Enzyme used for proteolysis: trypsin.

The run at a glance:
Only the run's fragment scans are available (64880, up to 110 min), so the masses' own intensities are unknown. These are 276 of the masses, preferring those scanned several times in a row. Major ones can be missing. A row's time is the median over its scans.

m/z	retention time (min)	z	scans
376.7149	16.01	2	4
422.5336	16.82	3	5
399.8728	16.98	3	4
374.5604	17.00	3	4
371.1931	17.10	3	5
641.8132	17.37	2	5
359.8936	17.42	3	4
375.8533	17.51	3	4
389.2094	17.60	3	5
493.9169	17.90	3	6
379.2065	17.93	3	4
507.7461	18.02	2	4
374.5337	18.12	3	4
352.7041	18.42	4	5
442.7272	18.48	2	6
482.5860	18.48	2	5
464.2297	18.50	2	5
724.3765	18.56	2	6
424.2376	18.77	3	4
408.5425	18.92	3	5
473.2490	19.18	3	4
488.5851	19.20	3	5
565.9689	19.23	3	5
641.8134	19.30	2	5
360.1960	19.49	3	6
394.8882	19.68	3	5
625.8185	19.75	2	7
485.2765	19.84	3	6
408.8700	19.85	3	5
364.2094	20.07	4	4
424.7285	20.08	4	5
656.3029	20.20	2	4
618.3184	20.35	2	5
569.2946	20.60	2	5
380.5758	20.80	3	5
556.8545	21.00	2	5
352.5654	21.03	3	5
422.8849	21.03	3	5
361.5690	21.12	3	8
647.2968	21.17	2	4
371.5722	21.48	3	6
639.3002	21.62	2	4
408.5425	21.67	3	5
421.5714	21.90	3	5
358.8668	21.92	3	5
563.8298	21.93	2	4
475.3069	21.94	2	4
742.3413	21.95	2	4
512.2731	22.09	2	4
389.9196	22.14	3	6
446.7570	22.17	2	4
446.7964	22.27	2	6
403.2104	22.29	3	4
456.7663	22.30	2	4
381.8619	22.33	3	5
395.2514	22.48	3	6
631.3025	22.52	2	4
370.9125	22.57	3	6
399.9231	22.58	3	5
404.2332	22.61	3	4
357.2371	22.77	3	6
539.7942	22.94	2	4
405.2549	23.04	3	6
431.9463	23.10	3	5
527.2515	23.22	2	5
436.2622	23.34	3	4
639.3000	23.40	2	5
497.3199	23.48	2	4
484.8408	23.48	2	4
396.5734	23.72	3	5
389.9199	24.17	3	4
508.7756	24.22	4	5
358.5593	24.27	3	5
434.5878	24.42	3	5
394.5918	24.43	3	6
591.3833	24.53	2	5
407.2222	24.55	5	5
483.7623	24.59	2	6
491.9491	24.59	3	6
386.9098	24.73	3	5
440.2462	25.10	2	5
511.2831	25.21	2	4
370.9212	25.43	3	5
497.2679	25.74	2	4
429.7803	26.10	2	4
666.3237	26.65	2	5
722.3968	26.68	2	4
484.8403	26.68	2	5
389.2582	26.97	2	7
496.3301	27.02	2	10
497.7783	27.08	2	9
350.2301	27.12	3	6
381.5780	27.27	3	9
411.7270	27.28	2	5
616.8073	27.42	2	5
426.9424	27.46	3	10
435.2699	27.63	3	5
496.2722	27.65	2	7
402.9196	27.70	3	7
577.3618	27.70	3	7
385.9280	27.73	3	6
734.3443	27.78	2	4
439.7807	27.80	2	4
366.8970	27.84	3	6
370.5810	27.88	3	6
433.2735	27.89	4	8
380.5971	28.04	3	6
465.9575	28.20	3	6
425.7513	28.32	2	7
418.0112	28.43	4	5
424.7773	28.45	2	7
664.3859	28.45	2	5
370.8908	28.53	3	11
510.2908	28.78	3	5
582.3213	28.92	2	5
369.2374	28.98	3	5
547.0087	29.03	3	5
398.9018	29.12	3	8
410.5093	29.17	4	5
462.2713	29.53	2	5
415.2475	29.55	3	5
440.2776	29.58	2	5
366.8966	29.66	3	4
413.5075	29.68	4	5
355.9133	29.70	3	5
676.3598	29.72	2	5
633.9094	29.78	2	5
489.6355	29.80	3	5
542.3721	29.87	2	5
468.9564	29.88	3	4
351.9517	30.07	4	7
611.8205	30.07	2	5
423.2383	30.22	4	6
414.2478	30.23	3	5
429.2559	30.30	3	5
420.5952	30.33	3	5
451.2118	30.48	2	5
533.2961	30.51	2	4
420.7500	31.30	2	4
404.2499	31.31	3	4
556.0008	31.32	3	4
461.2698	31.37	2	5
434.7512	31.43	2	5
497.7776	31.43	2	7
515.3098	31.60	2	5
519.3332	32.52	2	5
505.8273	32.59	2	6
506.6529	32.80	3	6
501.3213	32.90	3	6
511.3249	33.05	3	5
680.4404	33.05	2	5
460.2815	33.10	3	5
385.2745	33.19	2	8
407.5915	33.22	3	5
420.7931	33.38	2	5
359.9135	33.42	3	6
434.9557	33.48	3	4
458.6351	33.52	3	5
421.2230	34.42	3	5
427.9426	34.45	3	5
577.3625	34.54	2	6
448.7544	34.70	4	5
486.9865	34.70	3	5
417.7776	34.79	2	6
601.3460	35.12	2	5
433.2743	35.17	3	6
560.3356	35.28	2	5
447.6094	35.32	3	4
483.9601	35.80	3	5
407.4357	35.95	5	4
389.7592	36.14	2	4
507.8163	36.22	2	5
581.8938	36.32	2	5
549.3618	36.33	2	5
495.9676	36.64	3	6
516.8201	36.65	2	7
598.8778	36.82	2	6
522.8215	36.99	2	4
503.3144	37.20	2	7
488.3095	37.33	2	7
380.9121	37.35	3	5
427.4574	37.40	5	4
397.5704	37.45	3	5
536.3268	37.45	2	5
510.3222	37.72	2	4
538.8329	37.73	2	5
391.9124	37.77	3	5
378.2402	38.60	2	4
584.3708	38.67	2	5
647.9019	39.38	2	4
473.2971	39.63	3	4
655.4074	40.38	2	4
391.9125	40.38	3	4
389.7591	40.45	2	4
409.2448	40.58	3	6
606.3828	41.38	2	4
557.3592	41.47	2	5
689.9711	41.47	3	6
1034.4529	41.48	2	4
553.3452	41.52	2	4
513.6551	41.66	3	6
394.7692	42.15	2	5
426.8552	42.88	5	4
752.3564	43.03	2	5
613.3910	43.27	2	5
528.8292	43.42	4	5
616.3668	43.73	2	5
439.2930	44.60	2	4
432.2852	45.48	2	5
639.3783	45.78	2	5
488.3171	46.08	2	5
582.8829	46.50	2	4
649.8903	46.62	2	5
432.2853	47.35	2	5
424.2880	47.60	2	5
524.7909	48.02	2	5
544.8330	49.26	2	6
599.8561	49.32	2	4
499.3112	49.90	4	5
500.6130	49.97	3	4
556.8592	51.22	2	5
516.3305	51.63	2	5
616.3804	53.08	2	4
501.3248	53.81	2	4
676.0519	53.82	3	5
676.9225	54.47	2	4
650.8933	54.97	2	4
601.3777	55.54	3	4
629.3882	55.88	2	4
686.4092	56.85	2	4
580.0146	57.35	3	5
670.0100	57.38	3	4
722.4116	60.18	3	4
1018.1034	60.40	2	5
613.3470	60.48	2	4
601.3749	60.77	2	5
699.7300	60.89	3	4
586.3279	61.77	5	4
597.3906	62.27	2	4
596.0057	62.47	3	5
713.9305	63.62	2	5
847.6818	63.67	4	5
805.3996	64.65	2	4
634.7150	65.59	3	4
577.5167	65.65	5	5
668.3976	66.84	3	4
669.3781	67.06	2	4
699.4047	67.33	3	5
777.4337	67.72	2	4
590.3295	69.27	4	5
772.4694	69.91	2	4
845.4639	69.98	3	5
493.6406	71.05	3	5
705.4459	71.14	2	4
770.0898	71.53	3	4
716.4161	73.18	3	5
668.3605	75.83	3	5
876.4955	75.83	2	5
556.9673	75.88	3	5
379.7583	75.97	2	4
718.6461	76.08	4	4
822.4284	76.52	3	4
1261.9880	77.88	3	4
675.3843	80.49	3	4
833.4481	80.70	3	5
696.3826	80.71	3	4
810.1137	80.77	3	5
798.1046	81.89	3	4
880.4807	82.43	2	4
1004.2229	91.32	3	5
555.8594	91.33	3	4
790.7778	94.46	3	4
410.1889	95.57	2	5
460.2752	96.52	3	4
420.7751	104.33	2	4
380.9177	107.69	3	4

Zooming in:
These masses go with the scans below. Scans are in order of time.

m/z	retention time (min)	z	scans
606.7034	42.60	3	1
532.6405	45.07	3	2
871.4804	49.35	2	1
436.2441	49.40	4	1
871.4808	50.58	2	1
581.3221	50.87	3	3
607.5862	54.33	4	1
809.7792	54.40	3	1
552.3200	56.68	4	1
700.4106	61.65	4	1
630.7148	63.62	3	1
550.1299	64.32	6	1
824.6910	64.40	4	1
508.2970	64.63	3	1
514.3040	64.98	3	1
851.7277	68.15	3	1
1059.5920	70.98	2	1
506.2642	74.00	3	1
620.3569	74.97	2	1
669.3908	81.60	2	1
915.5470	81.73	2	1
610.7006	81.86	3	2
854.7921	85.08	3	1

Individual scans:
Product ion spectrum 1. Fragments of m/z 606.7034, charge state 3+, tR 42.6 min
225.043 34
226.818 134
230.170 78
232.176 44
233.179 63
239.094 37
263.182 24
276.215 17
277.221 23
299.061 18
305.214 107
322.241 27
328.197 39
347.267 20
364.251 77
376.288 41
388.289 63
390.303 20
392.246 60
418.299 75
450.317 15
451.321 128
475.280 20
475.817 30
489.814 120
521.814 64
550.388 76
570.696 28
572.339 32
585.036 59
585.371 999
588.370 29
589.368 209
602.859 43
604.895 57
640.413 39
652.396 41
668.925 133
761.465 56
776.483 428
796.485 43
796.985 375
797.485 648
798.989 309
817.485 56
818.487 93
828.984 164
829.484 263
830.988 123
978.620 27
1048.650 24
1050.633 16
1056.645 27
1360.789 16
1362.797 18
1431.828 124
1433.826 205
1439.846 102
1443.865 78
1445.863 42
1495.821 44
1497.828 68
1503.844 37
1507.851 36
Explained peaks:
451.321	y1+ +K[+304.2071]
550.388	y2+ +V
776.483	y4+ +PE
604.895	y5++ +K[+304.2071]
640.413	y6++ +A
392.246	b1+ +[+304.2071]-S
521.814	b4++ +M[+15.9949]AK[+304.2071]
475.280	b2-CH4SO+
978.620	b4-CH4SO+
364.251	a1+
585.371	prec-CH4SO+++
305.214	whole tag
Match: [+304.2071]-SM[+15.9949]AK[+304.2071]PEVK[+304.2071]
Estimated confidence: 0.90
Alternatives: none close

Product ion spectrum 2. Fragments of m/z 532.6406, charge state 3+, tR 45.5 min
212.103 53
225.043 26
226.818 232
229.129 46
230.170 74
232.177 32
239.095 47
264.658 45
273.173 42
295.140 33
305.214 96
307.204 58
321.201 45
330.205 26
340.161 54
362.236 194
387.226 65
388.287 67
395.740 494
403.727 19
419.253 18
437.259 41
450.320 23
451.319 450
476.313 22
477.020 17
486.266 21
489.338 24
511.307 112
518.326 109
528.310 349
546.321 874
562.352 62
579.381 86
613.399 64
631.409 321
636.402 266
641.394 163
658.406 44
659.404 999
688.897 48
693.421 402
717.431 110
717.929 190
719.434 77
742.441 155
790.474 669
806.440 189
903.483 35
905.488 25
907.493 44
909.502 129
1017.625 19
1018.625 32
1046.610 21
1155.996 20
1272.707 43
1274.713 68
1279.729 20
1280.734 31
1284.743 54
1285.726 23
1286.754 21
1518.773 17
Explained peaks:
451.319	y1+ +K[+304.2071]
579.381	y2+ +Q
636.402	y3+ +G
693.421	y4+ +G
790.474	y5+ +P
395.740	y5++
362.236	b1+ +[+304.2071]-G
546.321	b3+ +PS
659.404	b4+ +I
806.440	b5+ +M[+15.9949]
562.352	y2-NH3+
387.226	y5-NH3++
528.310	b3-H2O+
641.394	b4-H2O+
742.441	b5-CH4SO+
518.326	a3+
631.409	a4+
511.307	prec-CH4SO+++
212.103	int PGG
340.161	int PGGQ
305.214	whole tag
Match: [+304.2071]-GPSIM[+15.9949]PGGQK[+304.2071]
Estimated confidence: 0.99
Alternatives: none close

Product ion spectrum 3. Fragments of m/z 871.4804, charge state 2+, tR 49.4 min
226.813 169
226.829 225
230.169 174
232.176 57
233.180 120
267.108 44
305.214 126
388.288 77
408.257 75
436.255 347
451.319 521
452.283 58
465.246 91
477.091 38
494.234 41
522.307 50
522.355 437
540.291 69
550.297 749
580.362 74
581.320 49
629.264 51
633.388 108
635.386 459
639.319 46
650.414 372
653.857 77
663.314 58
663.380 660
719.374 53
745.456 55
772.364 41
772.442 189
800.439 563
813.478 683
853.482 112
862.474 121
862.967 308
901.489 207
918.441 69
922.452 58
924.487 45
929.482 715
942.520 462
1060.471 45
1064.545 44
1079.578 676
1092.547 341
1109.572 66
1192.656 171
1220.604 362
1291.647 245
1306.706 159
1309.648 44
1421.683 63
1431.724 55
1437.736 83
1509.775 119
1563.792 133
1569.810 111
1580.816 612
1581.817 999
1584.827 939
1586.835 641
Explained peaks:
451.319	y1+ +K[+304.2071]
522.355	y2+ +A
650.414	y3+ +Q
813.478	y4+ +Y
942.520	y5+ +E
1079.578	y6+ +H
540.291	y6++
1192.656	y7+ +I
1306.706	y8+ +N
653.857	y8++
436.255	b1+ +[+304.2071]-M
550.297	b2+ +N
663.380	b3+ +I
800.439	b4+ +H
929.482	b5+ +E
465.246	b5++
1092.547	b6+ +Y
1220.604	b7+ +Q
1291.647	b8+ +A
633.388	y3-NH3+
408.257	a1+
522.307	a2+
635.386	a3+
772.442	a4+
901.489	a5+
1064.545	a6+
862.474	prec-H2O++
862.967	prec-NH3++
267.108	int HE
494.234	int NIHE
305.214	whole tag
Match: [+304.2071]-MNIHEYQAK[+304.2071]
Estimated confidence: 0.50
Alternatives: [+304.2071]-MNLHEYQAK[+304.2071] (confidence 0.50)
Mass alone cannot separate the I and L versions.

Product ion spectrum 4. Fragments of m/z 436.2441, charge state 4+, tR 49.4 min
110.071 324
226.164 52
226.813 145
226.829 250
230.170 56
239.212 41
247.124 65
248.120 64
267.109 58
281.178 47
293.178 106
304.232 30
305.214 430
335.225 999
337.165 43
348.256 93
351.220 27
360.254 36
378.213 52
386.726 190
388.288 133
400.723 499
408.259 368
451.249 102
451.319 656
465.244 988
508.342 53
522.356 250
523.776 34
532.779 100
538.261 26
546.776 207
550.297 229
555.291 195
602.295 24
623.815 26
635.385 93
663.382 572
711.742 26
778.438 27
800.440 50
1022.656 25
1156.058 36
Explained peaks:
451.319	y1+ +K[+304.2071]
226.164	y1++
522.356	y2+ +A
550.297	b2+ +[+304.2071]-MN
663.382	b3+ +I
800.440	b4+ +H
400.723	b4++
465.244	b5++ +E
546.776	b6++ +Y
538.261	b6-NH3++
602.295	b7-NH3++
408.259	a1+
635.385	a3+
267.109	int HE
110.071	immonium H
305.214	whole tag
Match: [+304.2071]-MNIHEYQAK[+304.2071]
Estimated confidence: 0.50
Alternatives: [+304.2071]-MNLHEYQAK[+304.2071] (confidence 0.50)
Mass alone cannot separate the I and L versions.

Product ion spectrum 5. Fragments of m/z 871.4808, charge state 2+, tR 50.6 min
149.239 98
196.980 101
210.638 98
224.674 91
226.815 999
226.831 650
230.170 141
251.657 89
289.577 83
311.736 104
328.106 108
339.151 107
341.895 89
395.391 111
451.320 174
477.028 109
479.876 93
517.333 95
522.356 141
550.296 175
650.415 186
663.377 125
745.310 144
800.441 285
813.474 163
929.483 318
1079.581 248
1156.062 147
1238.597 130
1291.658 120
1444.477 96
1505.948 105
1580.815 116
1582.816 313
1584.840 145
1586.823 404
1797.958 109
Explained peaks:
451.320	y1+ +K[+304.2071]
522.356	y2+ +A
650.415	y3+ +Q
813.474	y4+ +Y
1079.581	y6+ +HE
550.296	b2+ +[+304.2071]-MN
663.377	b3+ +I
800.441	b4+ +H
929.483	b5+ +E
Match: [+304.2071]-MNIHEYQAK[+304.2071]
Estimated confidence: 0.50
Alternatives: [+304.2071]-MNLHEYQAK[+304.2071] (confidence 0.50)
Mass alone cannot separate the I and L versions.

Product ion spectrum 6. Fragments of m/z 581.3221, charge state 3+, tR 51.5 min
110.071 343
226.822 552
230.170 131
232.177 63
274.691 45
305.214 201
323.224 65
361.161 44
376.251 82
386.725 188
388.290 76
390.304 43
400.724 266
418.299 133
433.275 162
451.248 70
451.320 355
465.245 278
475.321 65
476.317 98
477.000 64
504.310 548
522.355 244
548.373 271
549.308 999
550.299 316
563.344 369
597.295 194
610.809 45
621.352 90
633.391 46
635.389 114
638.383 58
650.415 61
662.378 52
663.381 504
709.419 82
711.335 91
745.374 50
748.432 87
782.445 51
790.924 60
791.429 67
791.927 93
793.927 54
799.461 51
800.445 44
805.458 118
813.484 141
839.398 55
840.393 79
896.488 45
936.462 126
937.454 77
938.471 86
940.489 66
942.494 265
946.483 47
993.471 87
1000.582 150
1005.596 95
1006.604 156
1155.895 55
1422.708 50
Explained peaks:
451.320	y1+ +K[+304.2071]
522.355	y2+ +A
650.415	y3+ +Q
813.484	y4+ +Y
550.299	b2+ +[+304.2071]-MN
663.381	b3+ +I
800.445	b4+ +H
400.724	b4++
465.245	b5++ +E
610.809	b7++ +YQ
633.391	y3-NH3+
635.389	a3+
110.071	immonium H
305.214	whole tag
Match: [+304.2071]-MNIHEYQAK[+304.2071]
Estimated confidence: 0.50
Alternatives: [+304.2071]-MNLHEYQAK[+304.2071] (confidence 0.50)
Mass alone cannot separate the I and L versions.
Likely co-fragmented peptide: [+304.2071]-AGAPFGPGANPMHGR (3+, m/z 580.97): b2+ 433.275, b3+ 504.310, y5+ 597.295, y6+ 711.335, b5+ 748.432, b6+ 805.458, y8+ 839.398, y10+ 993.471

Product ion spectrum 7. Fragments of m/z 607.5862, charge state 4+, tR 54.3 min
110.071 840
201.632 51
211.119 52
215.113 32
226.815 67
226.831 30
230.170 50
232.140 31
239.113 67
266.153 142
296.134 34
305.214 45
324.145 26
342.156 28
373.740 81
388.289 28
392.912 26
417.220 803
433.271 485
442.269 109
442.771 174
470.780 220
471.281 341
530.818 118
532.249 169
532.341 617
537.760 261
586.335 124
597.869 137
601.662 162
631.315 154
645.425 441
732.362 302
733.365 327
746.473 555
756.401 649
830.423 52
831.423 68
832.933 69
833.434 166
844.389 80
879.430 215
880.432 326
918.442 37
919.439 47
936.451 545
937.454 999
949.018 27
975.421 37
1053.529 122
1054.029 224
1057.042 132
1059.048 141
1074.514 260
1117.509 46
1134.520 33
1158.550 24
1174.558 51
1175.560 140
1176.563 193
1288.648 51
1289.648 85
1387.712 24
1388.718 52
Explained peaks:
201.632	y3++ +ARR
266.153	y4++ +E
532.249	y9++
1134.520	y10+ +A
433.271	b1+ +[+304.2071]-Q
597.869	b5++
949.018	b12++
844.389	y7-NH3+
975.421	y8-NH3+
1117.509	y10-NH3+
305.214	whole tag
Match: [+304.2071]-QK[+304.2071]LESVAAMSQDEARR
Estimated confidence: 0.90
Alternatives: none close
Likely co-fragmented peptide: [+304.2071]-QVLTHGFTVDGQGR (3+, m/z 607.00): y2+ 232.140, y4+ 417.220, b2+ 532.341, y6+ 631.315, b3+ 645.425, y7+ 732.362, b4+ 746.473, y8+ 879.430, y9+ 936.451, y11+ 1174.558

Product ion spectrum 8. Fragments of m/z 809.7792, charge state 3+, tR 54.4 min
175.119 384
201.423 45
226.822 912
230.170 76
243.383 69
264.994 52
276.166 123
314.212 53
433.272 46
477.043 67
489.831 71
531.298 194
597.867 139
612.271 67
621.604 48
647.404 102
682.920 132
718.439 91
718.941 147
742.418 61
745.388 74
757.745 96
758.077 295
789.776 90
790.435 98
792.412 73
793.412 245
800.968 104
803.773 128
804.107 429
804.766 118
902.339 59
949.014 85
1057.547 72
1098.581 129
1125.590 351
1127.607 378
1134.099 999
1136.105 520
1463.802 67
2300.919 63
The same neutral mass as scan 7, at another charge and at about the same time. The peaks in common include scan 7's b1+, b5++ and b12++.
Explained peaks:
175.119	y1+ +R
531.298	y4+ +EAR
433.272	b1+ +[+304.2071]-Q
489.831	b3++ +K[+304.2071]L
597.867	b5++ +ES
647.404	b6++ +V
682.920	b7++ +A
718.439	b8++ +A
949.014	b12++
803.773	prec-H2O+++
804.107	prec-NH3+++
718.941	b8++ 13C
Match: [+304.2071]-QK[+304.2071]LESVAAMSQDEARR
Estimated confidence: 0.99
Alternatives: none close

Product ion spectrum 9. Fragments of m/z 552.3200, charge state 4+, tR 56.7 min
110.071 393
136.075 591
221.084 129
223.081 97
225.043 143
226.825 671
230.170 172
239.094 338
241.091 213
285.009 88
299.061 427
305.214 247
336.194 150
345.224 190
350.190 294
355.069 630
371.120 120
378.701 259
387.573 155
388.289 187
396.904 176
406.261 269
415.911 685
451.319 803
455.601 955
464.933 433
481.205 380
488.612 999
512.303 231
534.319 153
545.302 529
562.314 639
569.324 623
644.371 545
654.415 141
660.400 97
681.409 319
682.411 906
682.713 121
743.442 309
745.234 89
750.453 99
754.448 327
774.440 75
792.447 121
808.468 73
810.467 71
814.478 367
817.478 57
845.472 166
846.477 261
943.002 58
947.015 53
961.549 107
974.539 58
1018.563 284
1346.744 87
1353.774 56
Explained peaks:
345.224	y3+ +AVR
545.302	y5+ +AE
644.371	y6+ +V
743.442	y7+ +V
814.478	y8+ +A
961.549	y9+ +F
1018.563	y10+ +G
754.448	y12++ +GK[+304.2071]
562.314	b3+ +[+304.2071]-AGE
350.190	b4++ +H
378.701	b5++ +G
396.904	b6+++ +K[+304.2071]
415.911	b7+++ +G
464.933	b8+++ +F
488.612	b9+++ +A
534.319	a3+
110.071	immonium H
305.214	whole tag
Match: [+304.2071]-AGEHGK[+304.2071]GFAVVAEAVR
Estimated confidence: 0.99
Alternatives: none close

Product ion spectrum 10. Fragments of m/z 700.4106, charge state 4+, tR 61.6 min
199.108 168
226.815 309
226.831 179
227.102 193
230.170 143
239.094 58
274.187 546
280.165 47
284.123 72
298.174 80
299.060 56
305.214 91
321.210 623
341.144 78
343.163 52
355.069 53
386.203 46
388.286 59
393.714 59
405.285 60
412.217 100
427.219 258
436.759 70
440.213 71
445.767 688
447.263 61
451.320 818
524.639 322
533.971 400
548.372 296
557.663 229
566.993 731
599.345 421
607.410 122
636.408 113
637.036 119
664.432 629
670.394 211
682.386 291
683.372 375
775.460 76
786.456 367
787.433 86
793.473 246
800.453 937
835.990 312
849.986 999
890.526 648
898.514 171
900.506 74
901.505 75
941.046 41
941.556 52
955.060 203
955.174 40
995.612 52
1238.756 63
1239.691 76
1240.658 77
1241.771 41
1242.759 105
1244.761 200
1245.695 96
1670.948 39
Explained peaks:
451.320	y1+ +K[+304.2071]
607.410	y3+ +GV
664.432	y4+ +G
793.473	y5+ +E
890.526	y6+ +P
445.767	y6++
670.394	b6++
447.263	b6+++
800.453	b8++ +PY
533.971	b8+++
849.986	b9++ +V
566.993	b9+++
898.514	b10++ +P
599.345	b10+++
955.060	b11++ +I
637.036	b11+++
775.460	y5-H2O+
436.759	y6-H2O++
199.108	int TP
227.102	int PE
284.123	int PEG
341.144	int PEGG
343.163	int EGGV
440.213	int PEGGV
305.214	whole tag
Match: [+304.2071]-RTDK[+304.2071]ETPYVPIPEGGVK[+304.2071]
Estimated confidence: 0.99
Alternatives: none close

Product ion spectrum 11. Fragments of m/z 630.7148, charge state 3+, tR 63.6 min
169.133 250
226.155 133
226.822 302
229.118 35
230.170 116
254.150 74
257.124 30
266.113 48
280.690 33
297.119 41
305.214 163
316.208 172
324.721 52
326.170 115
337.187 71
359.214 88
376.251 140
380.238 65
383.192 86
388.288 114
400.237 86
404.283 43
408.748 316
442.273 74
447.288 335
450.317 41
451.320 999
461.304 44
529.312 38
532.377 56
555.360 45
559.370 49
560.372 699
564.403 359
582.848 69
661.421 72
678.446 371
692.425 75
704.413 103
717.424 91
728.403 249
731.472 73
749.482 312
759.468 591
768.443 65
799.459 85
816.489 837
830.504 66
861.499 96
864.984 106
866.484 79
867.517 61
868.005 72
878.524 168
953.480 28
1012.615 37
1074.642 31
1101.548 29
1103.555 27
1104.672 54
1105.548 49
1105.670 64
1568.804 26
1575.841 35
Explained peaks:
451.320	y1+ +K[+304.2071]
564.403	y2+ +L
678.446	y3+ +N
749.482	y4+ +A
878.524	y5+ +E
1074.642	y7+ +PV
376.251	b1+ +[+304.2071]-A
447.288	b2+ +A
560.372	b3+ +L
759.468	b5+ +AQ
816.489	b6+ +G
1012.615	b8+ +PV
661.421	y3-NH3+
731.472	y4-H2O+
861.499	y5-NH3+
529.312	y7-NH3++
799.459	b6-NH3+
532.377	a3+
229.118	int VE
254.150	int GPV
257.124	int AQG
326.170	int PVE
383.192	int GPVE
305.214	whole tag
Match: [+304.2071]-AALAQGPVEANLK[+304.2071]
Estimated confidence: 0.99
Alternatives: none close

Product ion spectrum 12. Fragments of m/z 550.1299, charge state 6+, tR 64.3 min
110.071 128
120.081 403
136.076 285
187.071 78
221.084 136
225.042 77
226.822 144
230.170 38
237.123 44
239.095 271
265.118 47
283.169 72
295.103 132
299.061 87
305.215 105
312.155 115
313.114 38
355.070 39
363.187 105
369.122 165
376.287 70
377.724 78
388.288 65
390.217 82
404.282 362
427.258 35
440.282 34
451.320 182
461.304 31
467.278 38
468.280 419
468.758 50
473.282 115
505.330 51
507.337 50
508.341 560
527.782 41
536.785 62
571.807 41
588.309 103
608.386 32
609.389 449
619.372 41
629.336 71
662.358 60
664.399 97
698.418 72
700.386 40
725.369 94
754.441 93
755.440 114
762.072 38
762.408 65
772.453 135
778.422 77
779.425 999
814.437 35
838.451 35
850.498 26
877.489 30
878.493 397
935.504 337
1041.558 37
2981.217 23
Explained peaks:
473.282	y4+
588.309	y5+ +D
725.369	y6+ +H
363.187	y6++
838.451	y7+ +L
935.504	y8+ +P
536.785	y9++ +H
629.336	y13+++
662.358	y14+++ +V
762.072	y17+++ +GEL
404.282	b1+ +[+304.2071]-V
698.418	b3+ +FF
755.440	b4+ +G
527.782	y9-H2O++
376.287	a1+
814.437	int K[+304.2071]DEH
110.071	immonium H
120.081	immonium F
305.215	whole tag
762.408	y17+++ 13C
Match: [+304.2071]-VFFGEQGELVK[+304.2071]DEHHPLHDLNAR
Estimated confidence: 0.99
Alternatives: none close

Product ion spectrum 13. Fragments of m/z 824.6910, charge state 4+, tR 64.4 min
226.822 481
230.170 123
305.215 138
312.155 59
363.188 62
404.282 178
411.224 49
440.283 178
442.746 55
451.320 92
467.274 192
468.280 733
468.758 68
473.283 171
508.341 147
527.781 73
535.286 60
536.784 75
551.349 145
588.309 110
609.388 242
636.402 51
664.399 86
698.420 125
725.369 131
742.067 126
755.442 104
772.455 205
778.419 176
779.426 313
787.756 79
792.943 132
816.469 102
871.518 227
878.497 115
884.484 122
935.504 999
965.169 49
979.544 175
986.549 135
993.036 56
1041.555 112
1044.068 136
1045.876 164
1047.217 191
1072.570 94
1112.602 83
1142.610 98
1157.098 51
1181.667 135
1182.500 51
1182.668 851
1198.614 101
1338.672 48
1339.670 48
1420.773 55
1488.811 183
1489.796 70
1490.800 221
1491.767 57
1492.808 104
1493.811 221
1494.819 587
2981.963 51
Same neutral mass as scan 12, at another charge and at about the same time. Shared peaks include that scan's b3+, b4+, y4+, y5+, y6+, y6++, y8+ and y9++.
Explained peaks:
473.283	y4+
588.309	y5+ +D
725.369	y6+ +H
363.188	y6++
935.504	y8+ +PL
1072.570	y9+ +H
536.784	y9++
1338.672	y11+ +EH
993.036	y14++ +VK[+304.2071]D
1142.610	y17++ +GEL
404.282	b1+ +[+304.2071]-V
551.349	b2+ +F
698.420	b3+ +F
755.442	b4+ +G
884.484	b5+ +E
1198.614	b8+ +QGE
979.544	b12++
1044.068	b13++ +E
1112.602	b14++ +H
742.067	b14+++
787.756	b15+++ +H
527.781	y9-H2O++
305.215	whole tag
1339.670	y11+ 13C
Match: [+304.2071]-VFFGEQGELVK[+304.2071]DEHHPLHDLNAR
Estimated confidence: 0.99
Alternatives: none close
Likely co-fragmented peptide: [+304.2071]-YPVDVYTGK[+304.2071] (2+, m/z 825.47): y1+ 451.320, y2+ 508.341, y3+ 609.388, b3+ 664.399, y4+ 772.455, b4+ 779.426, y5+ 871.518, b5+ 878.497, y6+ 986.549, b6+ 1041.555, y8+ 1182.668

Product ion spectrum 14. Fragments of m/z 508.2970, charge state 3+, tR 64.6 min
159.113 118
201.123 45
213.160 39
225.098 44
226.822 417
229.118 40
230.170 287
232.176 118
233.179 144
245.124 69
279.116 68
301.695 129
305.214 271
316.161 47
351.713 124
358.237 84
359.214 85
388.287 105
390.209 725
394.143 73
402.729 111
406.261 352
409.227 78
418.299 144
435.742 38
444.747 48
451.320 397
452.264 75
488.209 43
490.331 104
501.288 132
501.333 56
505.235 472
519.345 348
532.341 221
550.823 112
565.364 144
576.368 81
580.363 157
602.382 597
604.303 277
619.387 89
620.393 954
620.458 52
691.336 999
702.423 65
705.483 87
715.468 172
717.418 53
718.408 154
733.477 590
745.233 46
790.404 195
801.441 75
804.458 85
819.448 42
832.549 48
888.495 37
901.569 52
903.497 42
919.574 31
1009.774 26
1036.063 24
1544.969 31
Explained peaks:
390.209	y4+
505.235	y5+ +D
604.303	y6+ +V
691.336	y7+ +S
790.404	y8+ +V
406.261	b1+ +[+304.2071]-T
519.345	b2+ +I
620.393	b3+ +T
733.477	b4+ +L
832.549	b5+ +V
919.574	b6+ +S
245.124	y2-NH3+
316.161	y3-NH3+
488.209	y5-NH3+
501.333	b2-H2O+
602.382	b3-H2O+
715.468	b4-H2O+
901.569	b6-H2O+
705.483	a4+
213.160	int LV
305.214	whole tag
Match: [+304.2071]-TITLVSVDGASR
Estimated confidence: 0.99
Alternatives: none close

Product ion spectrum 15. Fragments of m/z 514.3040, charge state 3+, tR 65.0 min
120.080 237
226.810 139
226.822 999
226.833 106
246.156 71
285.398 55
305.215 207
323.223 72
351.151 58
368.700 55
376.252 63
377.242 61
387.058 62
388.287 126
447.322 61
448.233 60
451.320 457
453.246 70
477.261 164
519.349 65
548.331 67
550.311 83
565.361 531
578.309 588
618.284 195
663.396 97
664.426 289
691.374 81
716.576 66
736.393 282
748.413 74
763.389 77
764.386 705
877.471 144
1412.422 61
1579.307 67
Explained peaks:
451.320	y1+ +K[+304.2071]
565.361	y2+ +N
664.426	y3+ +V
477.261	b2+ +[+304.2071]-GD
578.309	b3+ +T
764.386	b4+ +W
877.471	b5+ +I
548.331	y2-NH3+
550.311	a3+
736.393	a4+
305.215	whole tag
Match: [+304.2071]-GDTWIVNK[+304.2071]
Estimated confidence: 0.99
Alternatives: none close

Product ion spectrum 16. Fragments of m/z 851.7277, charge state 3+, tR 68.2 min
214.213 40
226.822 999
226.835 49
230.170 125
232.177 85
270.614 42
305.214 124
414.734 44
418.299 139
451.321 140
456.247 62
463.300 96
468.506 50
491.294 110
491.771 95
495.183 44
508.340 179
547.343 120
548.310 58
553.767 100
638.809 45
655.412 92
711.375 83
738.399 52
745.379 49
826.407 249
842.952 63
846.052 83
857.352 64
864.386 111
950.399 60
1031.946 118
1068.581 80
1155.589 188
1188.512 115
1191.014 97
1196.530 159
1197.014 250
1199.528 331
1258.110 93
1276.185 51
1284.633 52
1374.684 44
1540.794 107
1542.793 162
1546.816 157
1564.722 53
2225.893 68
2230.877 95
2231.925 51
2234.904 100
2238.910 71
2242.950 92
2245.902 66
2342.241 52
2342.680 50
Explained peaks:
451.321	y1+ +K[+304.2071]
508.340	y2+ +G
655.412	y3+ +F
1068.581	y7+
1564.722	y12+
864.386	y13++ +Y
1031.946	y16++ +GYD
491.294	b1+ +[+304.2071]-W
548.310	b2+ +G
711.375	b3+ +Y
826.407	b4+ +D
463.300	a1+
846.052	prec-NH3+++
305.214	whole tag
Match: [+304.2071]-WGYDYTGNADNNANFGK[+304.2071] plus a potassium ion in place of a proton (+37.956 Da), site not determined
Estimated confidence: 0.90
Alternatives: none close

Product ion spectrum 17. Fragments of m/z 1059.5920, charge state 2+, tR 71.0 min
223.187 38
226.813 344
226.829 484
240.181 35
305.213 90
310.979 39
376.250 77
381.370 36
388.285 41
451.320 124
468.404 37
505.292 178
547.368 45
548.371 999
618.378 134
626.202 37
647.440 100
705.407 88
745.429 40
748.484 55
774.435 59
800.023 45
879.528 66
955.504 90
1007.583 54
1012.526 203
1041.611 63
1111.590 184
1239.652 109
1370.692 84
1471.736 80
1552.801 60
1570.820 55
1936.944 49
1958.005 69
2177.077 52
Explained peaks:
451.320	y1+ +K[+304.2071]
548.371	y2+ +P
647.440	y3+ +V
748.484	y4+ +T
879.528	y5+ +M
1007.583	y6+ +Q
376.250	b1+ +[+304.2071]-A
505.292	b2+ +E
618.378	b3+ +I
705.407	b4+ +S
955.504	b6+ +SY
1012.526	b7+ +G
1111.590	b8+ +V
1239.652	b9+ +Q
1370.692	b10+ +M
1471.736	b11+ +T
1570.820	b12+ +V
774.435	b5-H2O+
1552.801	b12-H2O+
305.213	whole tag
Match: [+304.2071]-AEISSYGVQMTVPK[+304.2071]
Estimated confidence: 0.99
Alternatives: none close

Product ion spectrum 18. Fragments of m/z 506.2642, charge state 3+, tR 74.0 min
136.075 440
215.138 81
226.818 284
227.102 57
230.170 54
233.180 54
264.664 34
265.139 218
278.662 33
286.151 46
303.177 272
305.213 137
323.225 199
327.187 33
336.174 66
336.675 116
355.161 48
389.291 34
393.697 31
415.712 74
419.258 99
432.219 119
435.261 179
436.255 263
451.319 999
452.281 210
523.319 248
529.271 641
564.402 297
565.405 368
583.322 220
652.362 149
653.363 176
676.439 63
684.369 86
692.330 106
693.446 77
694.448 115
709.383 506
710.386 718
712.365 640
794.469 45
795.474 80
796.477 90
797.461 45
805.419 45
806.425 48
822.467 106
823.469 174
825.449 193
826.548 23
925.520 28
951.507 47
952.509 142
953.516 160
Explained peaks:
303.177	y2+ +QR
432.219	y3+ +E
529.271	y4+ +P
265.139	y4++
692.330	y5+ +Y
805.419	y6+ +L
436.255	b1+ +[+304.2071]-M
583.322	b2+ +F
712.365	b3+ +E
825.449	b4+ +L
286.151	y2-NH3+
684.369	a3+
355.161	int PEQ
136.075	immonium Y
305.213	whole tag
Match: [+304.2071]-MFELYPEQR
Estimated confidence: 0.99
Alternatives: none close
Likely co-fragmented peptide: [+304.2071]-FAEGLEIK[+304.2071] (3+, m/z 505.64): y1+ 451.319, b2+ 523.319, y2+ 564.402, b3+ 652.362, y3+ 693.446, b4+ 709.383, b5+ 822.467, b6+ 951.507

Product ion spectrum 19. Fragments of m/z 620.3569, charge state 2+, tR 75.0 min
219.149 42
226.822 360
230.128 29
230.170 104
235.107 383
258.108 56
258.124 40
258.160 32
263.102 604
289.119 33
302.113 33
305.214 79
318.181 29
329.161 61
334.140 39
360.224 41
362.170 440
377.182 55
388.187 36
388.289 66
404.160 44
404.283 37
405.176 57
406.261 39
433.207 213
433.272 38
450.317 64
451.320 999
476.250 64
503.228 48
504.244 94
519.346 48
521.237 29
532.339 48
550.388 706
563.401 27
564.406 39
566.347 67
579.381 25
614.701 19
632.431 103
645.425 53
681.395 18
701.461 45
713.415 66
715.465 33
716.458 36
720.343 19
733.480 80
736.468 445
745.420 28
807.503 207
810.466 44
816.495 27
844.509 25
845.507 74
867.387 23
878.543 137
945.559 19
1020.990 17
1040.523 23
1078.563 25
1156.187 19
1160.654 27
Explained peaks:
451.320	y1+ +K[+304.2071]
550.388	y2+ +V
736.468	y3+ +W
807.503	y4+ +A
878.543	y5+ +A
263.102	b2+ +DF
362.170	b3+ +V
433.207	b4+ +A
504.244	b5+ +A
235.107	a2+
476.250	a5+
230.128	int AW-CO
258.124	int AW
318.181	int FVA
329.161	int AAW
305.214	whole tag
Match: DFVAAWVK[+304.2071]
Estimated confidence: 0.99
Alternatives: none close

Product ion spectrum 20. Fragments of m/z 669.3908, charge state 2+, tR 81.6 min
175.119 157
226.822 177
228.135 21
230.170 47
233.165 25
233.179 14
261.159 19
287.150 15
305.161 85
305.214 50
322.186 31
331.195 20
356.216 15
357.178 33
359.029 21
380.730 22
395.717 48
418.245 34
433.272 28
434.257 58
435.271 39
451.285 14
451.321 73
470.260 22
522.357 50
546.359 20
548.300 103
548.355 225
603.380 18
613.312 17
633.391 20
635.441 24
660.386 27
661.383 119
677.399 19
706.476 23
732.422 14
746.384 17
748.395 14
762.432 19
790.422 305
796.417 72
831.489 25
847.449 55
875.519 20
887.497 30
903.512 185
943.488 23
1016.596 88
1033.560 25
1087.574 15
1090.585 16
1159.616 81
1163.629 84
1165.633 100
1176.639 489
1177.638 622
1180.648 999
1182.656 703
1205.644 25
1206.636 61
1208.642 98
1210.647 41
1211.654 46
Explained peaks:
175.119	y1+ +R
322.186	y2+ +F
435.271	y3+ +L
548.355	y4+ +L
677.399	y5+ +E
434.257	b1+ +[+304.2071]-E
548.300	b2+ +N
661.383	b3+ +L
790.422	b4+ +E
903.512	b5+ +L
1016.596	b6+ +L
305.161	y2-NH3+
418.245	y3-NH3+
887.497	y7-NH3+
633.391	a3+
762.432	a4+
875.519	a5+
660.386	prec-H2O++
356.216	int LEL
357.178	int NLE
470.260	int NLEL
305.214	whole tag
Match: [+304.2071]-ENLELLFR
Estimated confidence: 0.99
Alternatives: none close

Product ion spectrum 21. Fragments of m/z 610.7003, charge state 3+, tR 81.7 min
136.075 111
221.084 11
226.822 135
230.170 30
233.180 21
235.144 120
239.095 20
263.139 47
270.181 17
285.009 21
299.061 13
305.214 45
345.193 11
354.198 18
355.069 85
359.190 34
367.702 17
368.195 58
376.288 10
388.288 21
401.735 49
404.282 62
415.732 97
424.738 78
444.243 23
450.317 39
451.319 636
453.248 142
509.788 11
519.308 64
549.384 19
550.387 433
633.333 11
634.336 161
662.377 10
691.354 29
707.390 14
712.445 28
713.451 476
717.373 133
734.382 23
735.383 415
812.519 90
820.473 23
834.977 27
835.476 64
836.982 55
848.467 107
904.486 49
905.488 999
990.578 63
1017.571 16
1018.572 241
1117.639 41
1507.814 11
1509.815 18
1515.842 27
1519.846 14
Explained peaks:
451.319	y1+ +K[+304.2071]
550.387	y2+ +V
713.451	y3+ +Y
812.519	y4+ +V
404.282	b1+ +[+304.2071]-V
519.308	b2+ +D
634.336	b3+ +D
735.383	b4+ +T
848.467	b5+ +L
905.488	b6+ +G
1018.572	b7+ +L
1117.639	b8+ +V
717.373	b4-H2O+
376.288	a1+
707.390	a4+
820.473	a5+
990.578	a7+
235.144	int VY-CO
263.139	int VY
270.181	int GLV
136.075	immonium Y
305.214	whole tag
Match: [+304.2071]-VDDTLGLVYVK[+304.2071]
Estimated confidence: 0.99
Alternatives: none close

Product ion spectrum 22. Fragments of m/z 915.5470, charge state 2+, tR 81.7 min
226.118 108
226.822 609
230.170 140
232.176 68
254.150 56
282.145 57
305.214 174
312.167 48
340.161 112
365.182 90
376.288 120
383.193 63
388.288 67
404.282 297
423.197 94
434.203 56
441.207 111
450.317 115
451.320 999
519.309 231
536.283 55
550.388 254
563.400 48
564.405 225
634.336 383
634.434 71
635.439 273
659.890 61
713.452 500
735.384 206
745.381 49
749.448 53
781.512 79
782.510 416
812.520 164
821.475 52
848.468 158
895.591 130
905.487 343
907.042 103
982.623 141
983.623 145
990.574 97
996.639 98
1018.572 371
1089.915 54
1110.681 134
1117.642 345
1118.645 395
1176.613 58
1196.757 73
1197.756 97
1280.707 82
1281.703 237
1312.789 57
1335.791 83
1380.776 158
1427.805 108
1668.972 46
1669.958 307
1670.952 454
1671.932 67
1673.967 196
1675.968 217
Same neutral mass as scan 21, in a different charge state and at about the same time. The peaks in common include that scan's b5+, b6+, b7+, b8+, y1+, y2+, y3+ and y4+.
Explained peaks:
451.320	y1+ +K[+304.2071]
550.388	y2+ +V
713.452	y3+ +Y
812.520	y4+ +V
982.623	y6+ +GL
1196.757	y8+ +TL
404.282	b1+ +[+304.2071]-V
519.309	b2+ +D
634.336	b3+ +D
735.384	b4+ +T
848.468	b5+ +L
905.487	b6+ +G
1018.572	b7+ +L
1117.642	b8+ +V
1280.707	b9+ +Y
376.288	a1+
990.574	a7+
305.214	whole tag
983.623	y6+ 13C
1118.645	b8+ 13C
1197.756	y8+ 13C
Match: [+304.2071]-VDDTLGLVYVK[+304.2071]
Estimated confidence: 0.99
Alternatives: none close

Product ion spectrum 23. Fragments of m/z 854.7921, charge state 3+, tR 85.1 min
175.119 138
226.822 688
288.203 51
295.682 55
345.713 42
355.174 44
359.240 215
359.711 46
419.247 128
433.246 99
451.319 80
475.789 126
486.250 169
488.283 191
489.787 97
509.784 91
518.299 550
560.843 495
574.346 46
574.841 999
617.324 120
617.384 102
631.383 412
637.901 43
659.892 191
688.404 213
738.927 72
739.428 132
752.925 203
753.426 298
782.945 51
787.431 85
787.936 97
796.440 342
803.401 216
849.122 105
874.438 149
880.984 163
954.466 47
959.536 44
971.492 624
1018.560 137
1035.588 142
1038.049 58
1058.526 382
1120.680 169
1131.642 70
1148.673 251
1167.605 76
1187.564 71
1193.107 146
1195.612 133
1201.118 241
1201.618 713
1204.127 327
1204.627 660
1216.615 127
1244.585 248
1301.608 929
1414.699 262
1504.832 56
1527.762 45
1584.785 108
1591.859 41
Explained peaks:
175.119	y1+ +R
288.203	y2+ +L
359.240	y3+ +A
488.283	y4+ +E
617.324	y5+ +E
803.401	y6+ +W
874.438	y7+ +A
971.492	y8+ +P
486.250	y8++
1058.526	y9+ +S
1187.564	y10+ +E
1244.585	y11+ +G
1301.608	y12+ +G
1414.699	y13+ +I
1527.762	y14+ +L
1584.785	y15+ +G
295.682	b2++ +[+304.2071]-RE
359.711	b3++ +Q
433.246	b4++ +F
489.787	b5++ +L
1035.588	b6+ +G
518.299	b6++
1148.673	b7+ +L
574.841	b7++
631.383	b8++ +I
659.892	b9++ +G
688.404	b10++ +G
1504.832	b11+ +E
752.925	b11++
1591.859	b12+ +S
796.440	b12++
1038.049	b16++
954.466	y8-NH3+
1018.560	b6-NH3+
509.784	b6-NH3++
1131.642	b7-NH3+
787.431	b12-H2O++
1120.680	a7+
849.122	prec-NH3+++
355.174	int PAW
753.426	b11++ 13C
787.936	b12-H2O++ 13C
Match: [+304.2071]-REQFLGLIGGESPAWEEALR
Estimated confidence: 0.99
Alternatives: none close

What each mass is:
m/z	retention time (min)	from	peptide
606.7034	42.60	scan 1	[+304.2071]-SM[+15.9949]AK[+304.2071]PEVK[+304.2071]
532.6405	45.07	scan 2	[+304.2071]-GPSIM[+15.9949]PGGQK[+304.2071]
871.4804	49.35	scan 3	[+304.2071]-MNIHEYQAK[+304.2071] (I or L uncertain)
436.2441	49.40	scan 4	[+304.2071]-MNIHEYQAK[+304.2071] (I or L uncertain)
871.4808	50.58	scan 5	[+304.2071]-MNIHEYQAK[+304.2071] (I or L uncertain)
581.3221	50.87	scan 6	[+304.2071]-MNIHEYQAK[+304.2071] (I or L uncertain)
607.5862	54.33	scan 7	[+304.2071]-QK[+304.2071]LESVAAMSQDEARR
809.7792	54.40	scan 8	[+304.2071]-QK[+304.2071]LESVAAMSQDEARR
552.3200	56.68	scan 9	[+304.2071]-AGEHGK[+304.2071]GFAVVAEAVR
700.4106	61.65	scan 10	[+304.2071]-RTDK[+304.2071]ETPYVPIPEGGVK[+304.2071]
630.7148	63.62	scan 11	[+304.2071]-AALAQGPVEANLK[+304.2071]
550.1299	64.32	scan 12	[+304.2071]-VFFGEQGELVK[+304.2071]DEHHPLHDLNAR
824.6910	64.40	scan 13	[+304.2071]-VFFGEQGELVK[+304.2071]DEHHPLHDLNAR
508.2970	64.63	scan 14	[+304.2071]-TITLVSVDGASR
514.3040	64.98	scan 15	[+304.2071]-GDTWIVNK[+304.2071]
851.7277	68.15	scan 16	[+304.2071]-WGYDYTGNADNNANFGK[+304.2071] plus a potassium ion in place of a proton (+37.956 Da), site not determined
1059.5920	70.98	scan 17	[+304.2071]-AEISSYGVQMTVPK[+304.2071]
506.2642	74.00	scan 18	[+304.2071]-MFELYPEQR
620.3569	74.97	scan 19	DFVAAWVK[+304.2071]
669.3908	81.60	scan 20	[+304.2071]-ENLELLFR
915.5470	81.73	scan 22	[+304.2071]-VDDTLGLVYVK[+304.2071]
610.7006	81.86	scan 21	[+304.2071]-VDDTLGLVYVK[+304.2071]
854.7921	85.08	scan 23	[+304.2071]-REQFLGLIGGESPAWEEALR